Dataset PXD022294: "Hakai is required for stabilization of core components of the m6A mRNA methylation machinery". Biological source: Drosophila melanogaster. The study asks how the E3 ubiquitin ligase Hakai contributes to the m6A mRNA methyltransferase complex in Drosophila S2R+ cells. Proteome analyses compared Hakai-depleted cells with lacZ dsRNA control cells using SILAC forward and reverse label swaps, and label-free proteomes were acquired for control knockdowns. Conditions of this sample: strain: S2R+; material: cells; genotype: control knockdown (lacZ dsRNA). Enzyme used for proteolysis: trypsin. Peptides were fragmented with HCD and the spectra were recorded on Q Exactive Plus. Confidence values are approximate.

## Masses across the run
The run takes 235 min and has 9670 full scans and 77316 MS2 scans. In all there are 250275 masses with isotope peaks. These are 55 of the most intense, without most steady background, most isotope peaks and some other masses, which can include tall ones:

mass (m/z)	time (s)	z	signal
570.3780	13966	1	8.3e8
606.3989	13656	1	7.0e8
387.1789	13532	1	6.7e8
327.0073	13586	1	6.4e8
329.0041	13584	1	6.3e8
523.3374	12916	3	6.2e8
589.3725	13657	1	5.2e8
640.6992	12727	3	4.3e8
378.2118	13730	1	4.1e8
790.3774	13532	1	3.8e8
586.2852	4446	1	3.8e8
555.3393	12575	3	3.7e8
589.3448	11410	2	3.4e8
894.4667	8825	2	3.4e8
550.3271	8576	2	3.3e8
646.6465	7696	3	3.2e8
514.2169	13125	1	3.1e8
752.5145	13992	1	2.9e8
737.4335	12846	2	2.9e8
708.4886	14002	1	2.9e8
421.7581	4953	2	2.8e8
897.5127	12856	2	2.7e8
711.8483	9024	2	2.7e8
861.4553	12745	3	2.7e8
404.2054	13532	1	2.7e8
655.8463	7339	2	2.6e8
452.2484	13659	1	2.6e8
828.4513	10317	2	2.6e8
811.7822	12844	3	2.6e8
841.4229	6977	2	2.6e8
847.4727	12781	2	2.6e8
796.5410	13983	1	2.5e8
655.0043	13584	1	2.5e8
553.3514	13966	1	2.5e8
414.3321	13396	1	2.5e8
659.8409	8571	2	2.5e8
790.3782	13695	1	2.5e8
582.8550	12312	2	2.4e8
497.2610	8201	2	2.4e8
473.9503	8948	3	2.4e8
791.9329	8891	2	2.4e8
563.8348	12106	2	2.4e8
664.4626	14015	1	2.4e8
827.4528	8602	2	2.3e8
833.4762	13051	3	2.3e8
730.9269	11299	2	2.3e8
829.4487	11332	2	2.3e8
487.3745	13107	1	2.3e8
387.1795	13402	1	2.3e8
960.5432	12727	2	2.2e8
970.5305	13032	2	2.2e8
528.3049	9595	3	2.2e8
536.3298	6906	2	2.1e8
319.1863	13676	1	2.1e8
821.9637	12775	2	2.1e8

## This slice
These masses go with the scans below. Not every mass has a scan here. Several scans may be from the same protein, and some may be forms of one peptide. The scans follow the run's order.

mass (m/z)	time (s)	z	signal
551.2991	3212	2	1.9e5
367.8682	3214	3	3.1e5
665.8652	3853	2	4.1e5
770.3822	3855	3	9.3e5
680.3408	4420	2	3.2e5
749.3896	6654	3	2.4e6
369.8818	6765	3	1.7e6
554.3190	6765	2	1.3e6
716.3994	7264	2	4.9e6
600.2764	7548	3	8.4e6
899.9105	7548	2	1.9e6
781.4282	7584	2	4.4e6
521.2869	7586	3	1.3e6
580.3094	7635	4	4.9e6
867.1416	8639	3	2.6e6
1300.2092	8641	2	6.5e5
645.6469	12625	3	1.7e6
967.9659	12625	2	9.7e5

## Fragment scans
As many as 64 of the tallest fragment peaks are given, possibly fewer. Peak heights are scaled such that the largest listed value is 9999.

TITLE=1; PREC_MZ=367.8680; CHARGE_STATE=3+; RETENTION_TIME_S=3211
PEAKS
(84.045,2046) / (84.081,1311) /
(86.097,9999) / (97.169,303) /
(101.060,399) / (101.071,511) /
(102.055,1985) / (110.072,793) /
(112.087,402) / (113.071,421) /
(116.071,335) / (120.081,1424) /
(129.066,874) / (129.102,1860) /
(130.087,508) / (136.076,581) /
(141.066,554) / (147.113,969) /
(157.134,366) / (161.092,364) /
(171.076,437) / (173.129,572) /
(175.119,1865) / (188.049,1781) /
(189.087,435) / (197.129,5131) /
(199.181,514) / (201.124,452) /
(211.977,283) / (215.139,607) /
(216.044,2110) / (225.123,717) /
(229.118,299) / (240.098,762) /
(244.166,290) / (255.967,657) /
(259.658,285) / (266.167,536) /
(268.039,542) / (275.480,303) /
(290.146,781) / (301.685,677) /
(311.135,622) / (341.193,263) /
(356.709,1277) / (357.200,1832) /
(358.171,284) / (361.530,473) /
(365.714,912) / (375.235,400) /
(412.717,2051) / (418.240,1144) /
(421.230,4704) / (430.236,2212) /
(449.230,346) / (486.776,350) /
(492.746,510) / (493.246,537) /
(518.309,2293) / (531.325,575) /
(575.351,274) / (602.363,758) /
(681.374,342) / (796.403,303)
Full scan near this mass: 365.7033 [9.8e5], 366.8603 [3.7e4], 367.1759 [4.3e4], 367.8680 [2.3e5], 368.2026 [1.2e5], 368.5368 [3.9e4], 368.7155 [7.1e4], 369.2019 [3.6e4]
Fragment annotation: 175.119: y1 +R, 290.146: y2 +D, 418.240: y3 +K, 531.325: y4 +L, 266.167: y4++, 602.363: y5 +A, 301.685: y5++, 365.714: y6++ +Q, 430.236: y7++ +E, 486.776: y8++ +L, 356.709: y6-H2O++, 357.200: y6-NH3++, 421.230: y7-H2O++, 225.123: b2-H2O, 102.055: a1, 215.139: a2, 84.045: immonium E-H2O, 84.081: immonium K-NH3, 86.097: immonium L/I, 101.071: immonium Q, 112.087: immonium R-NH3
Likeliest peptide: ELEQALKDR (99%)

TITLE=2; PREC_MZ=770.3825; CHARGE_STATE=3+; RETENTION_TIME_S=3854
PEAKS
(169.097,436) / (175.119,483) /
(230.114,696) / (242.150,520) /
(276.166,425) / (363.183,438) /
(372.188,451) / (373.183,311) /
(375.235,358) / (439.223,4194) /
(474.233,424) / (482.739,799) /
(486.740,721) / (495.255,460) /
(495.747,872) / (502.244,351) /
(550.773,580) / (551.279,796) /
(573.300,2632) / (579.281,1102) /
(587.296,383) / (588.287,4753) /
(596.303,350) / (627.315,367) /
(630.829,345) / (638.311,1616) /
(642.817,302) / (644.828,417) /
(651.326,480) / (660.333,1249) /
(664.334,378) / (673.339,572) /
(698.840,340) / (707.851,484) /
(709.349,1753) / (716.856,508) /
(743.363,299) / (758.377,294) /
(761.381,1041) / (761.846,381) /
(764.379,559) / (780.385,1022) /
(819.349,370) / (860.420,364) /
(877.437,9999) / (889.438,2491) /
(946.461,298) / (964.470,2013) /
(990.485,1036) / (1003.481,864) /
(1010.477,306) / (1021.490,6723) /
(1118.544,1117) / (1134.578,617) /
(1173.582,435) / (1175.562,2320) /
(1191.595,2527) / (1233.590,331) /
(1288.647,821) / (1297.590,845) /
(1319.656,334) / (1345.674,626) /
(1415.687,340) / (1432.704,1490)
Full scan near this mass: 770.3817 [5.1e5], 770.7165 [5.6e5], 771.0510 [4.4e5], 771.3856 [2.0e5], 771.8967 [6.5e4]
Fragment annotation: 175.119: y1 +R, 276.166: y2 +T, 551.279: y5 +SST, 638.311: y6 +S, 709.349: y7 +A, 780.385: y8 +A, 877.437: y9 +P, 439.223: y9++, 964.470: y10 +S, 482.739: y10++, 1021.490: y11 +G, 1134.578: y12 +L, 1191.595: y13 +G, 596.303: y13++, 1319.656: y14 +Q, 373.183: b3 +RSE, 474.233: b4 +T, 573.300: b5 +V, 660.333: b6 +S, 761.381: b7 +T, 889.438: b8 +Q, 990.485: b9 +T, 495.747: b9++, 1118.544: b10 +Q, 1175.562: b11 +G, 588.287: b11++, 1288.647: b12 +L, 644.828: b12++, 1345.674: b13 +G, 673.339: b13++, 1432.704: b14 +S, 716.856: b14++, 860.420: y9-NH3, 946.461: y10-H2O, 1003.481: y11-H2O, 502.244: y11-H2O++, 1173.582: y13-H2O, 587.296: y13-H2O++, 651.326: y14-H2O++, 743.363: b7-H2O, 372.188: b7-H2O++, 486.740: b9-H2O++, 550.773: b10-H2O++, 579.281: b11-H2O++, 664.334: b13-H2O++, 1415.687: b14-NH3, 707.851: b14-H2O++, 764.379: parent-H2O+++, 169.097: internal PA, 230.114: internal TQ
Likeliest peptide: RSETVSTQTQGLGSPAASSSTTR (99%)

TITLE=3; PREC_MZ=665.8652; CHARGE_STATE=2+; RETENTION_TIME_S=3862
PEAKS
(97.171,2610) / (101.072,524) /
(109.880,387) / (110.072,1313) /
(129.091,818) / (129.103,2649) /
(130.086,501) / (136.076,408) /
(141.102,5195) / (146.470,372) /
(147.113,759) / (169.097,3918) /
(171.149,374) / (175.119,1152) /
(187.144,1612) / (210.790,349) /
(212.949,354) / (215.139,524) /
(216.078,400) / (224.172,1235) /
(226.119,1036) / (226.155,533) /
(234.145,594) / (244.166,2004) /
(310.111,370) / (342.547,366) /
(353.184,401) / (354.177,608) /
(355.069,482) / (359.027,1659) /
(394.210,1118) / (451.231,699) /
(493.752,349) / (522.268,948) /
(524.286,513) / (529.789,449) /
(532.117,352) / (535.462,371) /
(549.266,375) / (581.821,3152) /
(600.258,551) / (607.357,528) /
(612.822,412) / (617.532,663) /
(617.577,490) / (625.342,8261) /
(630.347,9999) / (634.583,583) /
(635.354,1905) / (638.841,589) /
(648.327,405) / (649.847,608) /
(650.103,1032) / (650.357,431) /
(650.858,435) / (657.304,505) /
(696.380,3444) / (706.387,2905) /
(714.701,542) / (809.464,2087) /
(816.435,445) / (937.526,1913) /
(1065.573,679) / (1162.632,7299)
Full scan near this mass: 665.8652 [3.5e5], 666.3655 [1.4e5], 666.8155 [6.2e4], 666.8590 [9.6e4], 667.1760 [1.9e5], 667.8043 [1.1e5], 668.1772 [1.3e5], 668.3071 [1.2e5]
Fragment annotation: 175.119: y1 +R, 625.342: y5, 696.380: y6 +A, 809.464: y7 +L, 937.526: y8 +Q, 1065.573: y9 +Q, 1162.632: y10 +P, 581.821: y10++, 630.347: y11++ +P, 169.097: b2 +AP, 394.210: b4 +PQ, 522.268: b5 +Q, 635.354: b6 +L, 706.387: b7 +A, 141.102: a2, 607.357: a6, 226.119: internal PQ, 354.177: internal PQQ, 451.231: internal PPQQ, 101.072: immonium Q
Likeliest peptide: APPQQLAPPQQR (99%)

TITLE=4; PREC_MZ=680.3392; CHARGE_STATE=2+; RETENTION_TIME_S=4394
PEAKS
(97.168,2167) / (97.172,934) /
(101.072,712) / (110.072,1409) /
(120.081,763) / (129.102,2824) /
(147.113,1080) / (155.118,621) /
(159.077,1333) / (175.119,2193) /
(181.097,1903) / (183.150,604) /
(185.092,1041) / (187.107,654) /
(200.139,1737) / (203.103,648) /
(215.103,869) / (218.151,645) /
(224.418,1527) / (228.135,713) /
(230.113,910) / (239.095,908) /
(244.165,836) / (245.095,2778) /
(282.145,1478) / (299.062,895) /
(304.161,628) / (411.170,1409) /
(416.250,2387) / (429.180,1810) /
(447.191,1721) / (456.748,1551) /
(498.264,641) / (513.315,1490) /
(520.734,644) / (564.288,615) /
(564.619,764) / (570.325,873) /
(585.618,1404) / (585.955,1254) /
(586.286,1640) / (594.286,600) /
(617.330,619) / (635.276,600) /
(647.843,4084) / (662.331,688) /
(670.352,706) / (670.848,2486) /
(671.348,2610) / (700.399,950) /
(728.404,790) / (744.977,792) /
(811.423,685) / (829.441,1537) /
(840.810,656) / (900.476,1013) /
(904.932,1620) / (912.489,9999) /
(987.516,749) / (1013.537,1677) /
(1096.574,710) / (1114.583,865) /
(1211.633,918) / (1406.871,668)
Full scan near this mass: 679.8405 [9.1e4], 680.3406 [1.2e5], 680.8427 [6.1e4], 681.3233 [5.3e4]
Fragment annotation: 175.119: y1 +R, 513.315: y4 +PLQ, 728.404: y6 +TN, 912.489: y8 +PS, 456.748: y8++, 1013.537: y9 +T, 1114.583: y10 +T, 1211.633: y11 +P, 245.095: b2 +M(+15.99)P, 447.191: b4 +TT, 498.264: y9-H2O++, 1096.574: y10-H2O, 181.097: b2-CH4SO, 282.145: b3-CH4SO, 429.180: b4-H2O, 647.843: parent-CH4SO++, 101.072: immonium Q
Likeliest peptide: M(+15.99)PTTPSTNPLQR with an M+1 precursor (99%)

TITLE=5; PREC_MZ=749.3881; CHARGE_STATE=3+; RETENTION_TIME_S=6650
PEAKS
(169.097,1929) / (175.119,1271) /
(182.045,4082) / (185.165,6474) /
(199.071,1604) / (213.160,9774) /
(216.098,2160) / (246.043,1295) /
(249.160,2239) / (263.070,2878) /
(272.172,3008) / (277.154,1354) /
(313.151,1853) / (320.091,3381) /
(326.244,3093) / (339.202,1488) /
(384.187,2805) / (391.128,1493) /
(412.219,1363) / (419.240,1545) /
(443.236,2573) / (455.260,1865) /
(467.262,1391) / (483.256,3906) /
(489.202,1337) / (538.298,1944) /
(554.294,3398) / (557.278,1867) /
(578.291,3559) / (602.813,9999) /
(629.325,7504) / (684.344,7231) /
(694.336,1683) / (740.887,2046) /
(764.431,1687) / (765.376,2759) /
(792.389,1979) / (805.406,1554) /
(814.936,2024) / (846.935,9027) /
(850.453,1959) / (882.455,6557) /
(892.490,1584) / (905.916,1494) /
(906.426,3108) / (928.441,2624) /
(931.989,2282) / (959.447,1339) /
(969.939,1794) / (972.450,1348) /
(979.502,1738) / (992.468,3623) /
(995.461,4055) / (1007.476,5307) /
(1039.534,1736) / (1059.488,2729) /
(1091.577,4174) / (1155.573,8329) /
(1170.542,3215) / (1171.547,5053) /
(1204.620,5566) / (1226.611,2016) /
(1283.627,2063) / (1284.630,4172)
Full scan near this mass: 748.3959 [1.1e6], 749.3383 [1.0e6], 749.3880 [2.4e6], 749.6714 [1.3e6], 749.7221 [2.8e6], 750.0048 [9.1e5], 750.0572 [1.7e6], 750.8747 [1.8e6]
Fragment annotation: 175.119: y1 +R, 272.172: y2 +P, 419.240: y3 +F, 959.447: y7, 1155.573: y9 +PV, 578.291: y9++, 1226.611: y10 +A, 846.935: y14++, 882.455: y15++ +A, 931.989: y16++ +V, 1039.534: y18++ +SQ, 169.097: b2 +AP, 384.187: b4 +SQ, 483.256: b5 +V, 554.294: b6 +A, 764.431: b8 +PL, 892.490: b9 +Q, 1091.577: b11 +QA, 814.936: y14-CH4SO++, 850.453: y15-CH4SO++, 455.260: a5, 313.151: internal PSQ, 339.202: internal PLQ, 412.219: internal PSQV, 467.262: internal PLQQ, 538.298: internal PLQQA
Likeliest peptide: APSQVAPLQQAPVQQM(+15.99)HFPR (99%)

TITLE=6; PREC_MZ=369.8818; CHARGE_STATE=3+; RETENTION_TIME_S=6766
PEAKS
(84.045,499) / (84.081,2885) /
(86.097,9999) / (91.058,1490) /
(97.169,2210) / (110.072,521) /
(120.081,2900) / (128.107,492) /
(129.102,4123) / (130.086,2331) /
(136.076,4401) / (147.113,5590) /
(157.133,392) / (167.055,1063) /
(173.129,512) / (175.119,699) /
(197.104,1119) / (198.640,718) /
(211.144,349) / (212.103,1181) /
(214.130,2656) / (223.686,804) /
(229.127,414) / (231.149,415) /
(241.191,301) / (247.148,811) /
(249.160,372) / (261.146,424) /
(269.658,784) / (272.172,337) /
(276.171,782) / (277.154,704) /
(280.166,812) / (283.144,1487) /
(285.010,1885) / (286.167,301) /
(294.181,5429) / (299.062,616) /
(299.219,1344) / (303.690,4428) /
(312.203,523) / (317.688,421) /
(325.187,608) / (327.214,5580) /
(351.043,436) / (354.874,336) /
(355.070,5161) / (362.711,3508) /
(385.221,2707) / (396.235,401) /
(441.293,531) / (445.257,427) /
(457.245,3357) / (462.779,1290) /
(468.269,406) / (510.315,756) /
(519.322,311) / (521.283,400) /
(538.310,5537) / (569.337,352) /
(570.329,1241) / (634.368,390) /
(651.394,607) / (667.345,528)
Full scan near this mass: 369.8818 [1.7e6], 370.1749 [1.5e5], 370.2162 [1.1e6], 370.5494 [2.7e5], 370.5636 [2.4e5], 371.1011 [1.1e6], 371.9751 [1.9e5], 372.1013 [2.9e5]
Fragment annotation: 147.113: y1 +K, 294.181: y2 +F, 457.245: y3 +Y, 229.127: y3++, 570.329: y4 +L, 214.130: b2 +GR, 327.214: b3 +L, 538.310: b5 +PN, 269.658: b5++, 651.394: b6 +L, 129.102: y1-H2O, 130.086: y1-NH3, 276.171: y2-H2O, 277.154: y2-NH3, 667.345: y5-NH3, 197.104: b2-NH3, 521.283: b5-NH3, 261.146: b5-NH3++, 634.368: b6-NH3, 317.688: b6-NH3++, 299.219: a3, 510.315: a5, 211.144: internal LP, 212.103: internal PN, 325.187: internal LPN, 84.081: immonium K-NH3, 86.097: immonium L/I, 120.081: immonium F, 136.076: immonium Y
Likeliest peptide: GRLPNLYFK (99%)

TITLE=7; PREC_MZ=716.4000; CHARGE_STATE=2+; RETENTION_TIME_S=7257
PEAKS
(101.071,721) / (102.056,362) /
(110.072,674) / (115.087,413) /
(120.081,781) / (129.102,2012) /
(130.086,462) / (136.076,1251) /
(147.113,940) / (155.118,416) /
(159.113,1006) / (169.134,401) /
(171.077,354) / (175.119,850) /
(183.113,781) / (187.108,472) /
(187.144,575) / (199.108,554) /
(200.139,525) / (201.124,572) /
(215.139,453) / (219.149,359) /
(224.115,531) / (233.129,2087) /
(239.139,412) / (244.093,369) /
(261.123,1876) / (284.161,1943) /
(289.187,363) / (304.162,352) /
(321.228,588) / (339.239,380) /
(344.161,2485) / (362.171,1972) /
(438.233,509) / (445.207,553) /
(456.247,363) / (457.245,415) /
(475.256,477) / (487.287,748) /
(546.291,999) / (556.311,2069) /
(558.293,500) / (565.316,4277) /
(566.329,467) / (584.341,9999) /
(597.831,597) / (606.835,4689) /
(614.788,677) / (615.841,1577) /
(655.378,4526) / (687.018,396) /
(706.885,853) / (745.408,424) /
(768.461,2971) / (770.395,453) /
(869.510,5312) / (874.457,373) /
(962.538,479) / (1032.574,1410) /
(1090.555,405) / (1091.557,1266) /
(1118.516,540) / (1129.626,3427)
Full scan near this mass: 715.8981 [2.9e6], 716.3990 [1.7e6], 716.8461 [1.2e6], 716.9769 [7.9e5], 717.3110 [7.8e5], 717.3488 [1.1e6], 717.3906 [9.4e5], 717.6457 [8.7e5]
Fragment annotation: 147.113: y1 +K, 289.187: y3 +AA, 487.287: y5 +PT, 584.341: y6 +P, 655.378: y7 +A, 768.461: y8 +L, 869.510: y9 +T, 1032.574: y10 +Y, 1129.626: y11 +P, 565.316: y11++, 615.841: y12++ +T, 201.124: b2 +LS, 129.102: y1-H2O, 130.086: y1-NH3, 200.139: y2-H2O, 566.329: y6-H2O, 556.311: y11-H2O++, 606.835: y12-H2O++, 183.113: b2-H2O, 284.161: b3-H2O, 187.144: internal TL-CO, 199.108: internal TP, 215.139: internal TL, 233.129: internal PY-CO, 261.123: internal PY, 344.161: internal TPY-H2O, 362.171: internal TPY, 438.233: internal PPTAA, 475.256: internal PYTL, 546.291: internal PYTLA, 136.076: immonium Y
Likeliest peptide: LSTPYTLAPPTAAK with an M+1 precursor (99%)

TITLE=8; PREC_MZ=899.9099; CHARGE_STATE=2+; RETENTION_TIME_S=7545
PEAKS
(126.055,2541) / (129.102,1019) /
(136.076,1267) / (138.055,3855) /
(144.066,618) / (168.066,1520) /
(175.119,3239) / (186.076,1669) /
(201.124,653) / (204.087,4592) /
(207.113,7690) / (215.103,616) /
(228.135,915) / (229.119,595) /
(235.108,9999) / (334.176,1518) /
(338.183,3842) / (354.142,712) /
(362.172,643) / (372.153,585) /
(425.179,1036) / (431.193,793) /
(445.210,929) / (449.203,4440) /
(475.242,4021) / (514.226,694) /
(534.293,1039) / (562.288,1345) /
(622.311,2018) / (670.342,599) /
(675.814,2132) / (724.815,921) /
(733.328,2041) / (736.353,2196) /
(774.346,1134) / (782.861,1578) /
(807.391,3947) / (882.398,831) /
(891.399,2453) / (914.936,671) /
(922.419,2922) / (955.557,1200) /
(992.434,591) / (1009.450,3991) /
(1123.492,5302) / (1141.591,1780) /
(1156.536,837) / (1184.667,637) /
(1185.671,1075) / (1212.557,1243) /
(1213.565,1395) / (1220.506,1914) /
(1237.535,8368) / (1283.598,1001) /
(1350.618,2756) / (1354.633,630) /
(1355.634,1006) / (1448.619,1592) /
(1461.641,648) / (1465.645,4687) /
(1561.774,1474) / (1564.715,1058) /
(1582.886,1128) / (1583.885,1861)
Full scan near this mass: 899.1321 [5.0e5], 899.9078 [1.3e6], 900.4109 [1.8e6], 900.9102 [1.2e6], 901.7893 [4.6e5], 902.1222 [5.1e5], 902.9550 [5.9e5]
Fragment annotation: 175.119: y1 +R, 338.183: y2 +Y, 475.242: y3 +H, 622.311: y4 +F, 736.353: y5 +N, 807.391: y6 +A, 922.419: y7 +D, 1009.450: y8 +S, 1123.492: y9 +N, 1237.535: y10 +N, 1350.618: y11 +L, 675.814: y11++, 1465.645: y12 +D, 733.328: y12++, 1564.715: y13 +V, 782.861: y13++, 235.108: b2 +SF, 334.176: b3 +V, 449.203: b4 +D, 562.288: b5 +L, 992.434: b9, 1461.641: b13, 1220.506: y10-NH3, 1448.619: y12-NH3, 724.815: y12-NH3++, 774.346: y13-NH3++, 431.193: b4-H2O, 207.113: a2, 534.293: a5, 891.399: parent-NH3++, 201.124: internal DL-CO, 215.103: internal VD, 228.135: internal LN, 229.119: internal DL, 362.172: internal FVD, 136.076: immonium Y
Likeliest peptide: SFVDLNNSDANFHYR (99%)

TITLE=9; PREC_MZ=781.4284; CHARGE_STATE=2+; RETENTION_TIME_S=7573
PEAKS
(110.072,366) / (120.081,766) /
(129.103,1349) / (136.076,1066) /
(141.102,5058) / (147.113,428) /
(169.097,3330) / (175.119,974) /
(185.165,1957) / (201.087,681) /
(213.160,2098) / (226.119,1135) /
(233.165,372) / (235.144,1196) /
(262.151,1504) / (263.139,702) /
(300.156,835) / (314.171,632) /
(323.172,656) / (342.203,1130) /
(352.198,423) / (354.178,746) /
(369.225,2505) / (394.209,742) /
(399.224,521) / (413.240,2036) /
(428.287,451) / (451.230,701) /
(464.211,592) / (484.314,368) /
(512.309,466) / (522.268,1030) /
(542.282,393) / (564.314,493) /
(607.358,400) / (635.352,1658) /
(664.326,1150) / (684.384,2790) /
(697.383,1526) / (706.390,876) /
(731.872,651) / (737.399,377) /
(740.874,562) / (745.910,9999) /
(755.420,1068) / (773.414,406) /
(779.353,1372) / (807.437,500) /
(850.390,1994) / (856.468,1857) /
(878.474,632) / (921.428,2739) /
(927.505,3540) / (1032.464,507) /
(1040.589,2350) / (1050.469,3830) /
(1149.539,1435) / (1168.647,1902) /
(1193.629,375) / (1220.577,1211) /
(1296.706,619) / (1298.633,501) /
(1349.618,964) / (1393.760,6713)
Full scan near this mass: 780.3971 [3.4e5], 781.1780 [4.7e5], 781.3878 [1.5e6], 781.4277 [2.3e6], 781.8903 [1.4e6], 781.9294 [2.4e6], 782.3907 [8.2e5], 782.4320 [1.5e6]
Fragment annotation: 175.119: y1 +R, 369.225: y3 +PP, 684.384: y6 +PFA, 755.420: y7 +A, 856.468: y8 +T, 927.505: y9 +A, 1040.589: y10 +L, 1168.647: y11 +Q, 1296.706: y12 +Q, 1393.760: y13 +P, 697.383: y13++, 745.910: y14++ +P, 169.097: b2 +AP, 394.209: b4 +PQ, 522.268: b5 +Q, 635.352: b6 +L, 706.390: b7 +A, 807.437: b8 +T, 878.474: b9 +A, 1193.629: b12 +PFA, 352.198: y3-NH3, 737.399: y14-NH3++, 141.102: a2, 607.358: a6, 226.119: internal PQ, 323.172: internal PPQ, 354.178: internal PQQ, 451.230: internal PPQQ, 564.314: internal PPQQL, 120.081: immonium F
Likeliest peptide: APPQQLATAPFAPPR (99%)
Probable second peptide in the scan: VLEAVEAADSISDSR/2 at m/z 781.39, with 213.160: b2, 262.151: y2, 342.203: b3, 413.240: b4, 464.211: y4, 512.309: b5, 664.326: y6, 779.353: y7, 850.390: y8, 921.428: y9, 1050.469: y10, 1149.539: y11, 1220.577: y12, 1349.618: y13

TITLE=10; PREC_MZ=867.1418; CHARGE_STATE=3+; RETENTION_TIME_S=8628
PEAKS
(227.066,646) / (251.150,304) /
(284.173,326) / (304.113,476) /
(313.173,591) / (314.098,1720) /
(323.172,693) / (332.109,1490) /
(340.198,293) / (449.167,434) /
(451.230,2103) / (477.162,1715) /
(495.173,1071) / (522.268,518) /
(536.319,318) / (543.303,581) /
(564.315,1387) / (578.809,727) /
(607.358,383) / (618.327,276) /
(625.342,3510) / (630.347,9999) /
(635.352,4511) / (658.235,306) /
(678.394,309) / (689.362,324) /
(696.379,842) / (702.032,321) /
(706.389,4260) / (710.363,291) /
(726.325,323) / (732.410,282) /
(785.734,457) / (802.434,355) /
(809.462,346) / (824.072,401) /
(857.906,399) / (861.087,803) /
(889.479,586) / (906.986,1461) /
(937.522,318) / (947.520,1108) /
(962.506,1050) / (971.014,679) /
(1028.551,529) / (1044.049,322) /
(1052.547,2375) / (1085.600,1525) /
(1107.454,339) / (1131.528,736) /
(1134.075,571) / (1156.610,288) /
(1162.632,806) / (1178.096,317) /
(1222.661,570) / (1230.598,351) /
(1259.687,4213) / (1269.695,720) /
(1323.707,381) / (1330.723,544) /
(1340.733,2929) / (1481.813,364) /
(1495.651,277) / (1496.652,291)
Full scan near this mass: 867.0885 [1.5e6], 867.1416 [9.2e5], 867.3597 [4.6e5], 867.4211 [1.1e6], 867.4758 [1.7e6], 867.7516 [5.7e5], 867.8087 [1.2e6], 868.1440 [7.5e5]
Relative to scan 3, the neutral mass is about 1268.69 Da heavier. The peaks in common include that scan's b6, b7, y5, y6, y7, y8, y10 and y11++.
Fragment annotation: 625.342: y5, 313.173: y5++, 696.379: y6 +A, 809.462: y7 +L, 937.522: y8 +Q, 1162.632: y10 +PQ, 1259.687: y11 +P, 630.347: y11++, 1330.723: y12 +A, 947.520: y17++, 522.268: b5, 635.352: b6 +L, 706.389: b7 +A, 1028.551: b10 +PPQ, 1156.610: b11 +Q, 1269.695: b12 +L, 1340.733: b13 +A, 618.327: b6-NH3, 689.362: b7-NH3, 1323.707: b13-NH3, 607.358: a6, 678.394: a7, 323.172: internal PPQ, 451.230: internal PPQQ, 564.315: internal PPQQL
Likeliest peptide: APPQQLAPPQQLAPPQQLAPPQQR (99%)

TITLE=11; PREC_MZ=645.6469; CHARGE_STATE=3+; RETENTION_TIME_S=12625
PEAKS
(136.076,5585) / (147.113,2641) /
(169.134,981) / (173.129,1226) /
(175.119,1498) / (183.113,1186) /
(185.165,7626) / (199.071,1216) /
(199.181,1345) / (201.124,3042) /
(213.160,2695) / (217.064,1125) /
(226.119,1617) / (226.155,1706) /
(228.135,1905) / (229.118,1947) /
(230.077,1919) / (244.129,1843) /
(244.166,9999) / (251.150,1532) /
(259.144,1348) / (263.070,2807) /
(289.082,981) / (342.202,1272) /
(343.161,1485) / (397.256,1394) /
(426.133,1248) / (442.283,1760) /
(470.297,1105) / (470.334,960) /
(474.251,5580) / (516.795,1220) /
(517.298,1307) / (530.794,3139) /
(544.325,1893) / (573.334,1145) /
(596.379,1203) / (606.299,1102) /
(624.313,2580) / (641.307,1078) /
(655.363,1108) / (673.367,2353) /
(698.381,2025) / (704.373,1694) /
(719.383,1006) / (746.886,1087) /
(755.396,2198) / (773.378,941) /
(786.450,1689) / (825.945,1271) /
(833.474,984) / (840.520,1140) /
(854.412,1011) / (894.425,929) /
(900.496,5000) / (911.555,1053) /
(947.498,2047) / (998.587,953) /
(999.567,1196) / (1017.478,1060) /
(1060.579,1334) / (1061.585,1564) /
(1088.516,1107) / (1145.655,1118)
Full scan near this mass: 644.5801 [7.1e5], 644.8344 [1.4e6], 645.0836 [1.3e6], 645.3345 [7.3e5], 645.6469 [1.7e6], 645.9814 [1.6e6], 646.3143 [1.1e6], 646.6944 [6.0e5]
Fragment annotation: 147.113: y1 +K, 244.166: y2 +P, 470.334: y4 +LL, 442.283: y8++, 998.587: y9 +D, 1145.655: y10 +F, 573.334: y10++, 698.381: y12++ +SY, 755.396: y13++ +N, 263.070: b2 +M(+15.99)D, 426.133: b3 +Y, 226.155: y2-H2O, 746.886: y13-NH3++, 199.071: b2-CH4SO, 624.313: parent-CH4SO+++, 342.202: internal DLL, 470.297: internal LKDL, 136.076: immonium Y
Likeliest peptide: M(+15.99)DYNSYFDGLKDLLPK (99%)

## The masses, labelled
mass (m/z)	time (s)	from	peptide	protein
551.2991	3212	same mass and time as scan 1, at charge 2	ELEQALKDR	LD09503p (Q95RV6)
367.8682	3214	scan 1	ELEQALKDR	LD09503p (Q95RV6)
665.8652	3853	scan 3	APPQQLAPPQQR	LD09503p (Q95RV6)
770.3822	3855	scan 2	RSETVSTQTQGLGSPAASSSTTR	LD09503p (Q95RV6)
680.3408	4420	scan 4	M(+15.99)PTTPSTNPLQR with an M+1 precursor	LD09503p (Q95RV6)
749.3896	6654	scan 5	APSQVAPLQQAPVQQM(+15.99)HFPR	LD09503p (Q95RV6)
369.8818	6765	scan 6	GRLPNLYFK	LD09503p (Q95RV6)
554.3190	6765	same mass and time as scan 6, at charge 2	GRLPNLYFK	LD09503p (Q95RV6)
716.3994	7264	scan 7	LSTPYTLAPPTAAK with an M+1 precursor	LD09503p (Q95RV6)
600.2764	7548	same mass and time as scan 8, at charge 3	SFVDLNNSDANFHYR	LD09503p (Q95RV6)
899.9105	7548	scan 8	SFVDLNNSDANFHYR	LD09503p (Q95RV6)
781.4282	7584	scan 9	APPQQLATAPFAPPR	LD09503p (Q95RV6)
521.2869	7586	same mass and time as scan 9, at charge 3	APPQQLATAPFAPPR	LD09503p (Q95RV6)
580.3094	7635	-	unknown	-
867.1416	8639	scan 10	APPQQLAPPQQLAPPQQLAPPQQR	LD09503p (Q95RV6)
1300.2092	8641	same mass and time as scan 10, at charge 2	APPQQLAPPQQLAPPQQLAPPQQR	LD09503p (Q95RV6)
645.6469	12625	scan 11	M(+15.99)DYNSYFDGLKDLLPK	LD09503p (Q95RV6)
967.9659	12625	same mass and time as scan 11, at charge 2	M(+15.99)DYNSYFDGLKDLLPK	LD09503p (Q95RV6)

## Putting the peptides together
- Scans 1, 2, 3, 4, 5, 6, 7, 8, 9, 10 and 11: 11 peptides of LD09503p (CG4877, Q95RV6). These scans cover residues 93-101, 113-128, 269-277, 340-351, 357-370, 433-452, 466-480, 553-576, 768-790 and 793-807 of its 1177 residues.